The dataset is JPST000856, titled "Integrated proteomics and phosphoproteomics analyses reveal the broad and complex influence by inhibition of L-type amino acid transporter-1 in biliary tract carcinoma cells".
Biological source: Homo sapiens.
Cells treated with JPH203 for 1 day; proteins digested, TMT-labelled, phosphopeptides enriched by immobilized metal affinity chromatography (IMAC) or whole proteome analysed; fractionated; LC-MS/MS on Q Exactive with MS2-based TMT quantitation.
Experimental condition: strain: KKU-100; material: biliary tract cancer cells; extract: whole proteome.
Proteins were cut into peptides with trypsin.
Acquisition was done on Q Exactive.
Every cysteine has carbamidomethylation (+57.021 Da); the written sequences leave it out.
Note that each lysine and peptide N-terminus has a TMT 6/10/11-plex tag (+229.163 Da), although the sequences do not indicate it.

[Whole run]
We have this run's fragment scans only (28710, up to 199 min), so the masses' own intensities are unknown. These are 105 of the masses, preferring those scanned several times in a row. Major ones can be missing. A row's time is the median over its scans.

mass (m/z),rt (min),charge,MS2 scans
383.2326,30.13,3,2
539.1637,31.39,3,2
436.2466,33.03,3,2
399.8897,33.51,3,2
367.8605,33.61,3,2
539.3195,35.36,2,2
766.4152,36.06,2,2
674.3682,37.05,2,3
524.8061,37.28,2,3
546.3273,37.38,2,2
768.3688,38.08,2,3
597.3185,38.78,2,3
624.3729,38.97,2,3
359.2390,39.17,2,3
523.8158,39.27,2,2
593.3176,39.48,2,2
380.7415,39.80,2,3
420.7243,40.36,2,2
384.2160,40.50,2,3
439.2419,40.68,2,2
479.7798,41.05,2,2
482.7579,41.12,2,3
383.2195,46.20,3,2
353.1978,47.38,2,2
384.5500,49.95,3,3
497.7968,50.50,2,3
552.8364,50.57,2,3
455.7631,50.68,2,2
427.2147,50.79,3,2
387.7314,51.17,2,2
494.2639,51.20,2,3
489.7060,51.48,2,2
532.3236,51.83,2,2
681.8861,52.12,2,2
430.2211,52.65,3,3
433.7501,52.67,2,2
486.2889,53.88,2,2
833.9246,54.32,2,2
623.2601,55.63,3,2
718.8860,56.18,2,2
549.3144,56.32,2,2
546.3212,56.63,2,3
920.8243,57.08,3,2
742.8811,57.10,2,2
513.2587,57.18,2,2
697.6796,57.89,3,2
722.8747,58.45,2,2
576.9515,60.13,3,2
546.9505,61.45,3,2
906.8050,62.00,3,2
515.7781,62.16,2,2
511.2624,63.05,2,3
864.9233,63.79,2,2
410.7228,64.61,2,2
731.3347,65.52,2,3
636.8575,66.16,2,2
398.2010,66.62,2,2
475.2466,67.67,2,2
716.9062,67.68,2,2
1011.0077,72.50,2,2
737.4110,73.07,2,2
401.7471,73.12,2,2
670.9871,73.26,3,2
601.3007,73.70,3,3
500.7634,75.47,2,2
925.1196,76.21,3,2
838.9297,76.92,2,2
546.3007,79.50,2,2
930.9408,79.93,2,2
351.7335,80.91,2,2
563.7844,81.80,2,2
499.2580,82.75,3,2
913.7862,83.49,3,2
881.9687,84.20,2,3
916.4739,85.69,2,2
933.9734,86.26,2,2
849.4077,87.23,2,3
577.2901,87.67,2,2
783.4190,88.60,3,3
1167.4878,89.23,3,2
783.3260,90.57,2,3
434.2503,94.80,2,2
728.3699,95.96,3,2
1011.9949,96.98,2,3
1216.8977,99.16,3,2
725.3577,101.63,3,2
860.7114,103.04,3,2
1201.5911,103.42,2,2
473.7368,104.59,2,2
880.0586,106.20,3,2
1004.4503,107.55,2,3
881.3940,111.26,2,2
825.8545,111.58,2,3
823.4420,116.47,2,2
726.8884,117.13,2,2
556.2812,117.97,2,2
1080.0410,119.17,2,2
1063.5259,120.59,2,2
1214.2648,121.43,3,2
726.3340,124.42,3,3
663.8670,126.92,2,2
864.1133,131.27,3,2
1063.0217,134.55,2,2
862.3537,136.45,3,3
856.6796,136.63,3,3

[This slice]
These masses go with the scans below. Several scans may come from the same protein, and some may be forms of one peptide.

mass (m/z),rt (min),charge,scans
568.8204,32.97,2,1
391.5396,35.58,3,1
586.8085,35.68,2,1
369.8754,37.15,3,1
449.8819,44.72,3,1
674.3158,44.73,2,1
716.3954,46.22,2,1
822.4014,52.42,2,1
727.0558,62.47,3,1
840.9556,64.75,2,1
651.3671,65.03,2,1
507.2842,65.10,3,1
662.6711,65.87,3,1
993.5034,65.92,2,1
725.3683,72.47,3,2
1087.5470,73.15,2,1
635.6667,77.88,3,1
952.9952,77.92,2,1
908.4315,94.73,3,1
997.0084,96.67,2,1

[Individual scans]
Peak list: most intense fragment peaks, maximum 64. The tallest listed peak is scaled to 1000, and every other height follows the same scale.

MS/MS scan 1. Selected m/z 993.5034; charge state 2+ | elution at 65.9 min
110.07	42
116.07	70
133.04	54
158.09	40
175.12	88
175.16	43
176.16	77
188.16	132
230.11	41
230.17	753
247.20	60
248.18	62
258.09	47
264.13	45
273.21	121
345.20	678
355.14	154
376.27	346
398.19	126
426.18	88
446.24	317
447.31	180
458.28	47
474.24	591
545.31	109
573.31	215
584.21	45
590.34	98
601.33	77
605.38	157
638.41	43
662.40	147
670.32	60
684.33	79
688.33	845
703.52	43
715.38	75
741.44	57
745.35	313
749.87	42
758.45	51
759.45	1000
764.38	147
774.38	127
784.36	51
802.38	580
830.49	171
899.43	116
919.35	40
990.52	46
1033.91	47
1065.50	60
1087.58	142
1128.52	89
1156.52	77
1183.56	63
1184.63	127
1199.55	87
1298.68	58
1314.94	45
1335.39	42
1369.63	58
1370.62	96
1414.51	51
Likeliest peptide: DEVDGGPPCAPGGTAK
Certainty: 0.99
Peak assignments:
376.27	y1
447.31	y2
605.38	y4
662.40	y5
759.45	y6
830.49	y7
990.52	y8
1087.58	y9
1184.63	y10
345.20	b1
474.24	b2
573.31	b3
688.33	b4
745.35	b5
802.38	b6
899.43	b7
1156.52	b9
741.44	y6-H2O
670.32	b4-H2O
784.36	b6-H2O
446.24	a2
545.31	a3
774.38	a6
1128.52	a9
230.11	internal GTA
258.09	internal PC
355.14	internal PPC
426.18	internal PPCA
133.04	immonium C(cam)
230.17	intact tag

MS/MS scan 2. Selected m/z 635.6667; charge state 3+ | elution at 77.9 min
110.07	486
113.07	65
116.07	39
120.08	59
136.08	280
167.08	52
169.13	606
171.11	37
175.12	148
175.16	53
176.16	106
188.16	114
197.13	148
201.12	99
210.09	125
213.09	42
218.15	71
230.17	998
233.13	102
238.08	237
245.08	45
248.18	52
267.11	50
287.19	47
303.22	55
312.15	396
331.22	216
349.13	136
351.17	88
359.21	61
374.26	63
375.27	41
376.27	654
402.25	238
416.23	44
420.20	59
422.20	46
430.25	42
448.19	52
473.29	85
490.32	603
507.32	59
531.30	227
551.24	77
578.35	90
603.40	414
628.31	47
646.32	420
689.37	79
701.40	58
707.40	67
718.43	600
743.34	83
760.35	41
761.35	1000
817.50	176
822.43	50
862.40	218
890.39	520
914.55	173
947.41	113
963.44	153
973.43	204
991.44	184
Likeliest peptide: TAEDDETPVDLNK
Certainty: 0.99
Peak assignments:
376.27	y1
490.32	y2
603.40	y3
718.43	y4
817.50	y5
914.55	y6
331.22	b1
402.25	b2
531.30	b3
646.32	b4
761.35	b5
890.39	b6
991.44	b7
473.29	y2-NH3
701.40	y4-NH3
628.31	b4-H2O
743.34	b5-H2O
973.43	b7-H2O
303.22	a1
374.26	a2
862.40	a6
963.44	a7
169.13	internal PV-CO
197.13	internal PV
245.08	internal ED
312.15	internal PVD
230.17	intact tag

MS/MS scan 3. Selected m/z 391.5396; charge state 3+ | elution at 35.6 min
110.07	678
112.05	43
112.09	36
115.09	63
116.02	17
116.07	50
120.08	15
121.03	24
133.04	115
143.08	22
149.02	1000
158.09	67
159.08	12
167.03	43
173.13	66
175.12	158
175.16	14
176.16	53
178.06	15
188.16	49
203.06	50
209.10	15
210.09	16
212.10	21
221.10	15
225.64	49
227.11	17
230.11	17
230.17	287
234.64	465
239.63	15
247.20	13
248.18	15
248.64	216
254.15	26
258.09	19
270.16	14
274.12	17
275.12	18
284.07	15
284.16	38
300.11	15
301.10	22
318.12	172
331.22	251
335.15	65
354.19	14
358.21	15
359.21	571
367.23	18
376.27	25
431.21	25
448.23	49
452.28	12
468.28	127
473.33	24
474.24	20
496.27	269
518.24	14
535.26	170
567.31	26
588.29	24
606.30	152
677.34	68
Likeliest peptide: EHAASLCR
Certainty: 0.99
Peak assignments:
175.12	y1
335.15	y2
448.23	y3
535.26	y4
606.30	y5
677.34	y6
359.21	b1
496.27	b2
248.64	b2++
567.31	b3
284.16	b3++
158.09	y1-NH3
318.12	y2-NH3
431.21	y3-NH3
518.24	y4-NH3
588.29	y5-H2O
239.63	b2-H2O++
354.19	b5-H2O++
331.22	a1
468.28	a2
115.09	internal AA-CO
143.08	internal AA
159.08	internal AS
209.10	internal HA
212.10	internal AAS-H2O
230.11	internal AAS
274.12	internal LC
110.07	immonium H
112.09	immonium R-NH3
133.04	immonium C(cam)
230.17	intact tag

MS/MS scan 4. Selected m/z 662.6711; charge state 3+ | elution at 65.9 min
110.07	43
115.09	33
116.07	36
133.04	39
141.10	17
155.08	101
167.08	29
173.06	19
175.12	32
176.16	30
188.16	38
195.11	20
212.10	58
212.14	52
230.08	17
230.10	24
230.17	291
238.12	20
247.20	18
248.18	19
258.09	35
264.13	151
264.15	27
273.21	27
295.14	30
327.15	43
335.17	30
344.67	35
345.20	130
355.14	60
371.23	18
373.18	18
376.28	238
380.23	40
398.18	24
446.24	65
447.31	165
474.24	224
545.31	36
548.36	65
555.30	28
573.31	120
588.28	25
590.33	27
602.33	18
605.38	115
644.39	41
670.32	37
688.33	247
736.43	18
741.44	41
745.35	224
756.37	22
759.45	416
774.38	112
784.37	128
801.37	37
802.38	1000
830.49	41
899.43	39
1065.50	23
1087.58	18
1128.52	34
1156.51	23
Same neutral mass as scan 1, in a different charge state and at about the same time. The peaks in common include scan 1's b7, b9, y1, y2, y4, y6, y7 and y9.
Likeliest peptide: DEVDGGPPCAPGGTAK
Certainty: 0.99
Peak assignments:
376.28	y1
447.31	y2
548.36	y3
605.38	y4
759.45	y6
380.23	y6++
830.49	y7
1087.58	y9
345.20	b1
474.24	b2
573.31	b3
688.33	b4
745.35	b5
802.38	b6
899.43	b7
1156.51	b9
644.39	y5-H2O
741.44	y6-H2O
371.23	y6-H2O++
555.30	b3-H2O
670.32	b4-H2O
784.37	b6-H2O
446.24	a2
545.31	a3
774.38	a6
1128.52	a9
155.08	internal GP
173.06	internal DG
195.11	internal PP
212.10	internal GGP
230.08	internal DGG
230.10	internal PC-CO
258.09	internal PC
355.14	internal PPC
133.04	immonium C(cam)
230.17	intact tag

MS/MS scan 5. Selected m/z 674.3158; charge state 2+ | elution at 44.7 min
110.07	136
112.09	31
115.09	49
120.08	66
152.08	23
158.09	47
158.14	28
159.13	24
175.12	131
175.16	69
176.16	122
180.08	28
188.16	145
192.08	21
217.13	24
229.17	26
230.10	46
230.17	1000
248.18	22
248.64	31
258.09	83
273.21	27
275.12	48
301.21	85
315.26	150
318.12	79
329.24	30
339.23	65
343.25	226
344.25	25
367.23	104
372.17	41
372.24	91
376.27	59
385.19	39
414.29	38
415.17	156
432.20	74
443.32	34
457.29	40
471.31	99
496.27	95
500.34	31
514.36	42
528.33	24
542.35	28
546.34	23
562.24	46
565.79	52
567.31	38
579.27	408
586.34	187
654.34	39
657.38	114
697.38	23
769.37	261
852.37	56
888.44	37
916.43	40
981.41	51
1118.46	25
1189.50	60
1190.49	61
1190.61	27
Likeliest peptide: HEASDFPCR
Certainty: 0.90
Peak assignments:
175.12	y1
432.20	y3
579.27	y4
852.37	y7
981.41	y8
367.23	b1
496.27	b2
567.31	b3
654.34	b4
769.37	b5
385.19	b5++
916.43	b6
158.09	y1-NH3
318.12	y2-NH3
415.17	y3-NH3
562.24	y4-NH3
339.23	a1
888.44	a6
110.07	immonium H
112.09	immonium R-NH3
120.08	immonium F
230.17	intact tag

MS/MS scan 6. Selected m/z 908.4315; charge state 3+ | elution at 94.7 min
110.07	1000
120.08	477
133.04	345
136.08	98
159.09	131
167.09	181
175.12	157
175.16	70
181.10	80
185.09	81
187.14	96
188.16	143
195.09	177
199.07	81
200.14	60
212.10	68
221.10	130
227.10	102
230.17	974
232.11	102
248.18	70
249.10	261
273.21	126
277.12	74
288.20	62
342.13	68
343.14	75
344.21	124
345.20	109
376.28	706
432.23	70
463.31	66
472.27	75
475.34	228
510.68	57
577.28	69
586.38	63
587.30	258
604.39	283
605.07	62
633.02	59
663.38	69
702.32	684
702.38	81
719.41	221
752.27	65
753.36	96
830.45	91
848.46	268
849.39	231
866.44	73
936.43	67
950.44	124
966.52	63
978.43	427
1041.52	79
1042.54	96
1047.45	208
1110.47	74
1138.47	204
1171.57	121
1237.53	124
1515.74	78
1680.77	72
Likeliest peptide: NQDDFECVTTLEGHEN(deam)EVK
Certainty: 0.99
Peak assignments:
376.28	y1
475.34	y2
604.39	y3
719.41	y4
848.46	y5
1042.54	y7
1171.57	y8
344.21	b1
472.27	b2
587.30	b3
702.32	b4
849.39	b5
978.43	b6
1138.47	b7
1237.53	b8
586.38	y3-H2O
702.38	y4-NH3
830.45	y5-H2O
577.28	y8-H2O++
950.44	a6
1110.47	a7
167.09	internal GH-CO
195.09	internal GH
277.12	internal FE
110.07	immonium H
120.08	immonium F
133.04	immonium C(cam)
230.17	intact tag

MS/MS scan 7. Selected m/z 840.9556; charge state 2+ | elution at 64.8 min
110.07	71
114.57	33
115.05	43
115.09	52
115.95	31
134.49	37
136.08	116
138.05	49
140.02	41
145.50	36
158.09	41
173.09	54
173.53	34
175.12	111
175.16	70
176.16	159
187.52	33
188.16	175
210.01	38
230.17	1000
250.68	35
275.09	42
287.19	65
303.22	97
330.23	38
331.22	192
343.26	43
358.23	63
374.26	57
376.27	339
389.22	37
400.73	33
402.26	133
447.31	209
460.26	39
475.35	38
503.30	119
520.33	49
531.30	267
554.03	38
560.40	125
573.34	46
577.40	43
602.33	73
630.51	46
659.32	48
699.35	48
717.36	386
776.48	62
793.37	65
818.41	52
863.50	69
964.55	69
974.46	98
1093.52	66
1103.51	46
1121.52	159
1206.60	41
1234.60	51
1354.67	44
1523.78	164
Likeliest peptide: TAEADTSSELAK
Certainty: 0.99
Peak assignments:
376.27	y1
447.31	y2
560.40	y3
776.48	y5
863.50	y6
964.55	y7
331.22	b1
402.26	b2
531.30	b3
602.33	b4
717.36	b5
818.41	b6
1121.52	b9
1234.60	b10
699.35	b5-H2O
974.46	b8-H2O
1103.51	b9-H2O
303.22	a1
374.26	a2
503.30	a3
1093.52	a9
1206.60	a10
230.17	intact tag

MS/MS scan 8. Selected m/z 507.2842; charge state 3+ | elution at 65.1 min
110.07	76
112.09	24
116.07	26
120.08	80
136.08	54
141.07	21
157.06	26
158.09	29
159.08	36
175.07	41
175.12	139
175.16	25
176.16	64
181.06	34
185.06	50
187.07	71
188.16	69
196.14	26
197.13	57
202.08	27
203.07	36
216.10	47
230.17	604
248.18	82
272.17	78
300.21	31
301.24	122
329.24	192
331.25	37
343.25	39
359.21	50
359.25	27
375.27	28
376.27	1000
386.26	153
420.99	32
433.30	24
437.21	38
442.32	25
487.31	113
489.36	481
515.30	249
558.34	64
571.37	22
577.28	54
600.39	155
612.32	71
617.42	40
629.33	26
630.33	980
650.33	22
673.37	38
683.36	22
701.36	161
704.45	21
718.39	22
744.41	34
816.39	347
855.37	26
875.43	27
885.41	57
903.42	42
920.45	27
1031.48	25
Likeliest peptide: VGEN(deam)ADSQIK
Certainty: 0.99
Peak assignments:
376.27	y1
489.36	y2
617.42	y3
704.45	y4
329.24	b1
386.26	b2
515.30	b3
630.33	b4
701.36	b5
816.39	b6
903.42	b7
1031.48	b8
359.25	y1-NH3
600.39	y3-NH3
612.32	b4-H2O
683.36	b5-H2O
885.41	b7-H2O
301.24	a1
487.31	a3
673.37	a5
875.43	a7
159.08	internal GE-CO
175.07	internal DS-CO
185.06	internal DS-H2O
187.07	internal GE
203.07	internal DS
216.10	internal SQ
230.17	intact tag

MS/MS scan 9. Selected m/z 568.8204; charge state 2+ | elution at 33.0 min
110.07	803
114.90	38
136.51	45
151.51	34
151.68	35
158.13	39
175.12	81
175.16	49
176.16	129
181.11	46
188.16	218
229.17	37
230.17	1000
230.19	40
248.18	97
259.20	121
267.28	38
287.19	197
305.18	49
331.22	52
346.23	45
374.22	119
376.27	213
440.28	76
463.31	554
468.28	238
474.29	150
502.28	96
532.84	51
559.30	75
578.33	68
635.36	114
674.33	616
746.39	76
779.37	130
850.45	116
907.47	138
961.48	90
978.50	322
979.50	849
Likeliest peptide: GSQGDSK
Certainty: 0.99
Peak assignments:
376.27	y1
463.31	y2
578.33	y3
635.36	y4
850.45	y6
287.19	b1
374.22	b2
502.28	b3
559.30	b4
674.33	b5
746.39	y5-NH3
259.20	a1
346.23	a2
474.29	a3
230.17	intact tag

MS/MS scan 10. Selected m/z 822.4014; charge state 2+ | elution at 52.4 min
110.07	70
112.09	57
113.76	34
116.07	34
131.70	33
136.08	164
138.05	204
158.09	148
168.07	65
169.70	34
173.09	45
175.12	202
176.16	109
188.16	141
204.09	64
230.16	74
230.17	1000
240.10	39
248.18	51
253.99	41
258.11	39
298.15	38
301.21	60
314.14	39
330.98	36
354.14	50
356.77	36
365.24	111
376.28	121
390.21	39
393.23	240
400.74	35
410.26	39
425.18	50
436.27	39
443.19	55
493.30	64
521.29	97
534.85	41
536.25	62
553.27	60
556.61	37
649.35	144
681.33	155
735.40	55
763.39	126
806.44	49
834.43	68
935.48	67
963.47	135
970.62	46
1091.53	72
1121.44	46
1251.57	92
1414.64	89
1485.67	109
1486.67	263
Likeliest peptide: YQQNAEQYGGTR
Certainty: 0.99
Peak assignments:
175.12	y1
390.21	y4
553.27	y5
681.33	y6
1251.57	y11
393.23	b1
521.29	b2
649.35	b3
763.39	b4
834.43	b5
963.47	b6
1091.53	b7
158.09	y1-NH3
536.25	y5-NH3
365.24	a1
493.30	a2
735.40	a4
806.44	a5
935.48	a6
314.14	internal QNA
443.19	internal QNAE
112.09	immonium R-NH3
136.08	immonium Y
230.17	intact tag

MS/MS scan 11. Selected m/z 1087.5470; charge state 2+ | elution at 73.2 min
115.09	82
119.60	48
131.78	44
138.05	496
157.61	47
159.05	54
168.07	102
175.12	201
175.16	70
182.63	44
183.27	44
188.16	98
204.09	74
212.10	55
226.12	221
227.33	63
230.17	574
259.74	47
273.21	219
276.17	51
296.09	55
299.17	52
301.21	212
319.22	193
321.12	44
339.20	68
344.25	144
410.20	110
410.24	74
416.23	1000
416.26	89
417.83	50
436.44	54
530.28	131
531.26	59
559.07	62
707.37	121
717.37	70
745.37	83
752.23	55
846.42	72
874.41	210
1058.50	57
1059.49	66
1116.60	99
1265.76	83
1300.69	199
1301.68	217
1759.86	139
Likeliest peptide: AN(deam)NSQEPSPQLASSVASTR
Certainty: 0.95
Peak assignments:
175.12	y1
276.17	y2
707.37	y7
1116.60	y11
1300.69	y13
301.21	b1
416.23	b2
530.28	b3
745.37	b5
874.41	b6
1058.50	b8
273.21	a1
717.37	a5
846.42	a6
339.20	internal PQL
410.20	internal PSPQ
410.24	internal PQLA
230.17	intact tag
1301.68	y13 isotope

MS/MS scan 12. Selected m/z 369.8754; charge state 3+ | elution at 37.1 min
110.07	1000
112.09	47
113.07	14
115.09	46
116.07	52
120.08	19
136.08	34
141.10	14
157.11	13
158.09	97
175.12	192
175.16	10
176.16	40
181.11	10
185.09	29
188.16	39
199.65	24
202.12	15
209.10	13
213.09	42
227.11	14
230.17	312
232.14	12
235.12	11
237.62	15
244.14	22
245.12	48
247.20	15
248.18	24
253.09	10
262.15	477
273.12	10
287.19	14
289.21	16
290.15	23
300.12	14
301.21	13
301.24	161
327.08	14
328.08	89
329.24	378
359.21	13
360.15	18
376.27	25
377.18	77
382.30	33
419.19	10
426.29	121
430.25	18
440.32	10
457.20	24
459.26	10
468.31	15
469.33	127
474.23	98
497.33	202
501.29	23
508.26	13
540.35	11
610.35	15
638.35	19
Likeliest peptide: VPAHPDSR
Certainty: 0.99
Peak assignments:
175.12	y1
262.15	y2
377.18	y3
474.23	y4
237.62	y4++
329.24	b1
426.29	b2
497.33	b3
157.11	y1-H2O
158.09	y1-NH3
244.14	y2-H2O
245.12	y2-NH3
360.15	y3-NH3
457.20	y4-NH3
301.24	a1
469.33	a3
181.11	internal AH-CO
185.09	internal PD-CO
209.10	internal AH
213.09	internal PD
235.12	internal HP
300.12	internal PDS
110.07	immonium H
112.09	immonium R-NH3
230.17	intact tag

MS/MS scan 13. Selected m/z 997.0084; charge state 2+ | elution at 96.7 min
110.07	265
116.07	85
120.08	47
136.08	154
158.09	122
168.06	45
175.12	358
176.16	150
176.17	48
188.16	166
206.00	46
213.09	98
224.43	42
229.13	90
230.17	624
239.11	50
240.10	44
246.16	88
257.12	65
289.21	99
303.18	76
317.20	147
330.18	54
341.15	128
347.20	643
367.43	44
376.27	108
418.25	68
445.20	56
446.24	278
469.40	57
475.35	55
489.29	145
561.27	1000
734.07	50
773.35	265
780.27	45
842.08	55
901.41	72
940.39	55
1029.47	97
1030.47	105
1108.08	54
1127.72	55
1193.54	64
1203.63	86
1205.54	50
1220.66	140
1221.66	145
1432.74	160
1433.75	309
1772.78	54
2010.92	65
Likeliest peptide: SEDPDQQYLILN(deam)TAR
Certainty: 0.99
Peak assignments:
175.12	y1
246.16	y2
347.20	y3
1220.66	y10
1432.74	y12
317.20	b1
446.24	b2
561.27	b3
773.35	b5
901.41	b6
1029.47	b7
158.09	y1-NH3
229.13	y2-NH3
330.18	y3-NH3
445.20	y4-NH3
1203.63	y10-NH3
289.21	a1
418.25	a2
213.09	internal DP
257.12	internal QQ
341.15	internal PDQ
136.08	immonium Y
230.17	intact tag
1030.47	b7 isotope
1221.66	y10 isotope

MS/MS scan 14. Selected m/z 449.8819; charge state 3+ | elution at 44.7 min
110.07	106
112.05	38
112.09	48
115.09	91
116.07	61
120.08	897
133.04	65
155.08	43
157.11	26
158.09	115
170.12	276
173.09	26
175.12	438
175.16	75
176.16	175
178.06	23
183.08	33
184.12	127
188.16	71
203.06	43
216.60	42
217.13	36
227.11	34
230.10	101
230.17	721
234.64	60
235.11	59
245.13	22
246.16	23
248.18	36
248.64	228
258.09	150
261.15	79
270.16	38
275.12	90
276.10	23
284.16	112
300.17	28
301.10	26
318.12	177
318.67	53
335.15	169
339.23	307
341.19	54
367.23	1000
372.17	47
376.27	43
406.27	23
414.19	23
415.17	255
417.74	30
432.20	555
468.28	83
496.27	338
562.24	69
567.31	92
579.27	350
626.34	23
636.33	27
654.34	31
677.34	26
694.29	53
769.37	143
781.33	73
Same neutral mass as scan 5, in a different charge state and at about the same time. Recurring here: that scan's b1, b2, b3, b4, b5, y1, y3 and y4.
Likeliest peptide: HEASDFPCR
Certainty: 0.99
Peak assignments:
175.12	y1
335.15	y2
432.20	y3
216.60	y3++
579.27	y4
694.29	y5
781.33	y6
367.23	b1
184.12	b1++
496.27	b2
248.64	b2++
567.31	b3
284.16	b3++
654.34	b4
769.37	b5
157.11	y1-H2O
158.09	y1-NH3
318.12	y2-NH3
414.19	y3-H2O
415.17	y3-NH3
562.24	y4-NH3
636.33	b4-H2O
318.67	b4-H2O++
339.23	a1
468.28	a2
626.34	a4
217.13	internal FP-CO
230.10	internal PC-CO
245.13	internal FP
258.09	internal PC
110.07	immonium H
112.09	immonium R-NH3
120.08	immonium F
133.04	immonium C(cam)
230.17	intact tag

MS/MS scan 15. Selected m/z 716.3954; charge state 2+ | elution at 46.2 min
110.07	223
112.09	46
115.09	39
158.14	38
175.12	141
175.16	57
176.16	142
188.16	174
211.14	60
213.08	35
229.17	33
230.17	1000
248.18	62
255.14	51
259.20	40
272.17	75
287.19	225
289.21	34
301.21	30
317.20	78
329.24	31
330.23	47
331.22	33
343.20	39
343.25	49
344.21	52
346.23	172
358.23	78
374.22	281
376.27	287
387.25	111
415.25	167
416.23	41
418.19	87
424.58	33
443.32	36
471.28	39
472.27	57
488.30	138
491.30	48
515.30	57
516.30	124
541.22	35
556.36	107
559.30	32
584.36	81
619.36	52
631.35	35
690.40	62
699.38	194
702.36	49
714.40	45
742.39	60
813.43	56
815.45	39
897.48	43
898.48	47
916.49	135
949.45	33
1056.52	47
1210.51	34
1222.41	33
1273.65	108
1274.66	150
Likeliest peptide: GQTPEAGADK
Certainty: 0.99
Peak assignments:
376.27	y1
491.30	y2
619.36	y4
690.40	y5
916.49	y7
287.19	b1
415.25	b2
516.30	b3
742.39	b5
813.43	b6
1056.52	b9
898.48	y7-H2O
259.20	a1
387.25	a2
488.30	a3
714.40	a5
541.22	internal PEAGAD
230.17	intact tag

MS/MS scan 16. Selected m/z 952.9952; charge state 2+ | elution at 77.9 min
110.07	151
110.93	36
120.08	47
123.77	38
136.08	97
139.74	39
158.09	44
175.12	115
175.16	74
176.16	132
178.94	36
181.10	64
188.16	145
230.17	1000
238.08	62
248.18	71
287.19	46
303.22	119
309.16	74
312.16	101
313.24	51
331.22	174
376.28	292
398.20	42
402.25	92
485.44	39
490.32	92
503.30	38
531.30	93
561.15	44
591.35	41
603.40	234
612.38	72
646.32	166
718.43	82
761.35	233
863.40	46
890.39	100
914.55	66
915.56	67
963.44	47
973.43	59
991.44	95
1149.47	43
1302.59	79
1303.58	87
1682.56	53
The same neutral mass as scan 2, in a different charge state and at about the same time. The peaks in common include that scan's b5, b6, b7, y1, y2, y3, y4 and y6.
Likeliest peptide: TAEDDETPVDLNK
Certainty: 0.99
Peak assignments:
376.28	y1
490.32	y2
603.40	y3
718.43	y4
914.55	y6
331.22	b1
402.25	b2
531.30	b3
646.32	b4
761.35	b5
890.39	b6
991.44	b7
1302.59	b10
973.43	b7-H2O
303.22	a1
503.30	a3
963.44	a7
312.16	internal PVD
230.17	intact tag
915.56	y6 isotope

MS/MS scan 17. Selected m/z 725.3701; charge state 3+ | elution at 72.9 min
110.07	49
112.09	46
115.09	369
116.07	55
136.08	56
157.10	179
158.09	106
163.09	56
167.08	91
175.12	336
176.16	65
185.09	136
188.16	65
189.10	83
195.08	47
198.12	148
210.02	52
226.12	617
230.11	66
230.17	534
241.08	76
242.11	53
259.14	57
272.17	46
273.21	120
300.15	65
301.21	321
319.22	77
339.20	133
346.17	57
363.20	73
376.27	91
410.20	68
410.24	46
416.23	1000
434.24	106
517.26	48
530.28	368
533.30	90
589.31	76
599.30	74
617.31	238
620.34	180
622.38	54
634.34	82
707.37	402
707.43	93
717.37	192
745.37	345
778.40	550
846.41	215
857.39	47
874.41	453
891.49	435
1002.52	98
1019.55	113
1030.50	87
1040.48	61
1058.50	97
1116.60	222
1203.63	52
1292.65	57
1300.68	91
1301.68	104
Same neutral mass as scan 11, at another charge and at about the same time. Shared peaks include scan 11's b3, b5, b6, b8, y1, y7, y11 and y13.
Likeliest peptide: AN(deam)NSQEPSPQLASSVASTR
Certainty: 0.95
Peak assignments:
175.12	y1
363.20	y3
434.24	y4
533.30	y5
620.34	y6
707.37	y7
778.40	y8
891.49	y9
1019.55	y10
1116.60	y11
1203.63	y12
1300.68	y13
301.21	b1
416.23	b2
530.28	b3
617.31	b4
745.37	b5
874.41	b6
1058.50	b8
158.09	y1-NH3
259.14	y2-NH3
346.17	y3-NH3
1002.52	y10-NH3
599.30	b4-H2O
857.39	b6-NH3
1040.48	b8-H2O
273.21	a1
589.31	a4
717.37	a5
846.41	a6
1030.50	a8
157.10	internal PS-CO
167.08	internal PS-H2O
185.09	internal PS
198.12	internal PQ-CO
226.12	internal PQ
339.20	internal PQL
410.20	internal PSPQ
410.24	internal PQLA
112.09	immonium R-NH3
230.17	intact tag
1301.68	y13 isotope

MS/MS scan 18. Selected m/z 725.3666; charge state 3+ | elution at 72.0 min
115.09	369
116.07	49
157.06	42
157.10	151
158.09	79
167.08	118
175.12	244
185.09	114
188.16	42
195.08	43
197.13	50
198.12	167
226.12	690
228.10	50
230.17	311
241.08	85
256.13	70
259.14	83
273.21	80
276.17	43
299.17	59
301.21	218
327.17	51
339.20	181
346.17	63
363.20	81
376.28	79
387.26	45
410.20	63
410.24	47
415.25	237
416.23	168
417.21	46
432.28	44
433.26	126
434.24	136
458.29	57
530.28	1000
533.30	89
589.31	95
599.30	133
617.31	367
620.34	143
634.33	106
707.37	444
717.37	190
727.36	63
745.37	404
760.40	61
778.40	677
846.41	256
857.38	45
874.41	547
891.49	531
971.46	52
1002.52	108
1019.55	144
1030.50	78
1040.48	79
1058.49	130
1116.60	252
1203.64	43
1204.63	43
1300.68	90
Same neutral mass as scan 11, in a different charge state. A modification may sit on another residue here, which would move the fragments between the two sites. The peaks in common include scan 11's b5, b6, b8, y1, y2, y7, y11 and y13.
Likeliest peptide: ANN(deam)SQEPSPQLASSVASTR
Certainty: 0.50
Other possibilities: AN(deam)NSQEPSPQLASSVASTR, probability 0.50
Peak assignments for the leading candidate:
175.12	y1
276.17	y2
363.20	y3
434.24	y4
533.30	y5
620.34	y6
707.37	y7
778.40	y8
891.49	y9
1019.55	y10
1116.60	y11
1203.64	y12
1300.68	y13
301.21	b1
415.25	b2
530.28	b3
617.31	b4
745.37	b5
874.41	b6
971.46	b7
1058.49	b8
158.09	y1-NH3
259.14	y2-NH3
346.17	y3-NH3
417.21	y4-NH3
760.40	y8-H2O
1002.52	y10-NH3
599.30	b4-H2O
727.36	b5-H2O
857.38	b6-NH3
1040.48	b8-H2O
273.21	a1
387.26	a2
589.31	a4
717.37	a5
846.41	a6
1030.50	a8
157.10	internal PS-CO
167.08	internal PS-H2O
185.09	internal PS
198.12	internal PQ-CO
226.12	internal PQ
339.20	internal PQL
410.20	internal PSPQ
410.24	internal PQLA
230.17	intact tag
1204.63	y12 isotope

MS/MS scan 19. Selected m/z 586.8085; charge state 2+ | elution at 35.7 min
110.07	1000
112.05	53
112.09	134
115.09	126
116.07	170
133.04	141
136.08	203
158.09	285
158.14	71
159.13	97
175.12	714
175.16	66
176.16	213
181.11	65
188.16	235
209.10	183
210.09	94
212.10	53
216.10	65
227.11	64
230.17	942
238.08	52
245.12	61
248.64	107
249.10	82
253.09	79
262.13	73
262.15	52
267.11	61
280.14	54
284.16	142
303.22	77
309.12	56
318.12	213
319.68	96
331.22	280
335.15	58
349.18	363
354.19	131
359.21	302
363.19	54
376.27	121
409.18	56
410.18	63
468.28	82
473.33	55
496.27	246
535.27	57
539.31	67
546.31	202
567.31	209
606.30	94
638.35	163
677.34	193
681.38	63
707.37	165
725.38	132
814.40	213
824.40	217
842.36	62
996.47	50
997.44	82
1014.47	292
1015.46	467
Same neutral mass as scan 3, in a different charge state and at about the same time. The peaks in common include that scan's b1, b2, b3, y1, y2, y4, y5 and y6.
Likeliest peptide: EHAASLCR
Certainty: 0.99
Peak assignments:
175.12	y1
335.15	y2
535.27	y4
606.30	y5
677.34	y6
814.40	y7
359.21	b1
496.27	b2
567.31	b3
638.35	b4
319.68	b4++
725.38	b5
363.19	b5++
158.09	y1-NH3
318.12	y2-NH3
707.37	b5-H2O
354.19	b5-H2O++
331.22	a1
468.28	a2
539.31	a3
181.11	internal HA-CO
209.10	internal HA
280.14	internal HAA
110.07	immonium H
112.09	immonium R-NH3
133.04	immonium C(cam)
230.17	intact tag

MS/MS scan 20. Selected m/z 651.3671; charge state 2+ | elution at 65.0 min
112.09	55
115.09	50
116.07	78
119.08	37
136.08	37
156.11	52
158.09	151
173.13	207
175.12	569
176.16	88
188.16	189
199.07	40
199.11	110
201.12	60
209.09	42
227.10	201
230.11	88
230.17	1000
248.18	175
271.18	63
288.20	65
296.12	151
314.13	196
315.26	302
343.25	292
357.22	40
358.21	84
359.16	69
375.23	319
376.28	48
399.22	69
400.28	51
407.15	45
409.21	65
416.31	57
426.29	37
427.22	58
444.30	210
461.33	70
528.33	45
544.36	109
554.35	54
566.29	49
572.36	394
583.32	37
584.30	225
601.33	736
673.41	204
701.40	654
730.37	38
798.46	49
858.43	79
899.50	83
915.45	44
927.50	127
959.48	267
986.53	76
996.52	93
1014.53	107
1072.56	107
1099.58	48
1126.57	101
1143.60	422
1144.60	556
Likeliest peptide: LTQEPESIR
Certainty: 0.99
Peak assignments:
175.12	y1
288.20	y2
375.23	y3
601.33	y5
730.37	y6
858.43	y7
959.48	y8
343.25	b1
444.30	b2
572.36	b3
701.40	b4
798.46	b5
927.50	b6
1014.53	b7
158.09	y1-NH3
271.18	y2-NH3
357.22	y3-H2O
358.21	y3-NH3
583.32	y5-H2O
584.30	y5-NH3
426.29	b2-H2O
554.35	b3-H2O
996.52	b7-H2O
315.26	a1
416.31	a2
544.36	a3
673.41	a4
899.50	a6
986.53	a7
173.13	internal SI-CO
199.11	internal EP-CO
201.12	internal SI
209.09	internal EP-H2O
227.10	internal EP
230.11	internal TQ
296.12	internal PES-H2O
314.13	internal PES
359.16	internal TQE
427.22	internal PESI
112.09	immonium R-NH3
230.17	intact tag

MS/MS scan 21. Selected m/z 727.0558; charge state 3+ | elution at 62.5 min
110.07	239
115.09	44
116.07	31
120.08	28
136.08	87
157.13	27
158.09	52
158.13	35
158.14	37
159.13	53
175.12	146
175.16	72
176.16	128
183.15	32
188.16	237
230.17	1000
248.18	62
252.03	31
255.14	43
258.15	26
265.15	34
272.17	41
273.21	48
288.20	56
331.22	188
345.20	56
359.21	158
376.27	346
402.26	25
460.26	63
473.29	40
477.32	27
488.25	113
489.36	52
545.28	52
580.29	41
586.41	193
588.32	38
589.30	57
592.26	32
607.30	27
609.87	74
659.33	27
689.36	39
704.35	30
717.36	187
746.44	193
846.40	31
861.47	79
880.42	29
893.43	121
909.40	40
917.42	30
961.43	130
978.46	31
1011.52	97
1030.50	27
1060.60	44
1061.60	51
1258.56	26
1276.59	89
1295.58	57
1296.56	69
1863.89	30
Likeliest peptide: EETQEDKDCPIK
Certainty: 0.99
Peak assignments:
376.27	y1
489.36	y2
586.41	y3
746.44	y4
861.47	y5
609.87	y6++
359.21	b1
488.25	b2
589.30	b3
717.36	b4
846.40	b5
961.43	b6
331.22	a1
460.26	a2
689.36	a4
588.32	internal DKD
230.17	intact tag

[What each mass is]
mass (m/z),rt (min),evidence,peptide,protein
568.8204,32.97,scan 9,GSQGDSK,PDLIM5 (or a close relative)
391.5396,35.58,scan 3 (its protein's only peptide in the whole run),EHAASLCR,COMMD4 (rests on one peptide)
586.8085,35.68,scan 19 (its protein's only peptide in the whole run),EHAASLCR,COMMD4 (rests on one peptide)
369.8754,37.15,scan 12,VPAHPDSR,CIAO1
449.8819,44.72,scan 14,HEASDFPCR,PTPN1
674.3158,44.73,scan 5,HEASDFPCR,PTPN1
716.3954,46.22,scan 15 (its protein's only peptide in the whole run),GQTPEAGADK,SPAG1 (rests on one peptide)
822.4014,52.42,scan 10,YQQNAEQYGGTR,SETD2
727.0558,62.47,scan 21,EETQEDKDCPIK,PTPN1
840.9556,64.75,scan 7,TAEADTSSELAK,SETD2
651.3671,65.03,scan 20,LTQEPESIR,CLTB
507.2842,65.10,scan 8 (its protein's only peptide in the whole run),VGEN(deam)ADSQIK,H1-0 (rests on one peptide)
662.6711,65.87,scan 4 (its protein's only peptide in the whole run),DEVDGGPPCAPGGTAK,TMEM30A (rests on one peptide)
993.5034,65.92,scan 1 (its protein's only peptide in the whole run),DEVDGGPPCAPGGTAK,TMEM30A (rests on one peptide)
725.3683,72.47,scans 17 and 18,AN(deam)NSQEPSPQLASSVASTR,PDLIM5
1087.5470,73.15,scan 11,AN(deam)NSQEPSPQLASSVASTR,PDLIM5
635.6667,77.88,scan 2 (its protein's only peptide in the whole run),TAEDDETPVDLNK,PIK3C2A (rests on one peptide)
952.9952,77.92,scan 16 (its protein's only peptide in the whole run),TAEDDETPVDLNK,PIK3C2A (rests on one peptide)
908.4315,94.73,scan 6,NQDDFECVTTLEGHEN(deam)EVK,CIAO1
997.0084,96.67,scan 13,SEDPDQQYLILN(deam)TAR,VPS35

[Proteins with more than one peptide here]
- Scans 5, 14 and 21: 2 peptides of Tyrosine-protein phosphatase non-receptor type 1 (PTPN1, P18031). These scans cover residues 25-33 and 336-347 of its 435 residues.
- Scans 6 and 12: 2 peptides of Probable cytosolic iron-sulfur protein assembly protein CIAO1 (CIAO1, O76071). These scans cover residues 11-18 and 91-109 of its 339 residues.
- Scans 7 and 10: 2 peptides of Histone-lysine N-methyltransferase SETD2 (SETD2, Q9BYW2). These scans cover residues 1286-1297 and 2457-2468 of its 2564 residues.
- Scans 9, 11, 17 and 18: 2 peptides of PDZ and LIM domain protein 5 (PDLIM5, Q96HC4). These scans cover residues 227-233 and 306-324 of its 596 residues. 1 of the peptides could also come from a close relative.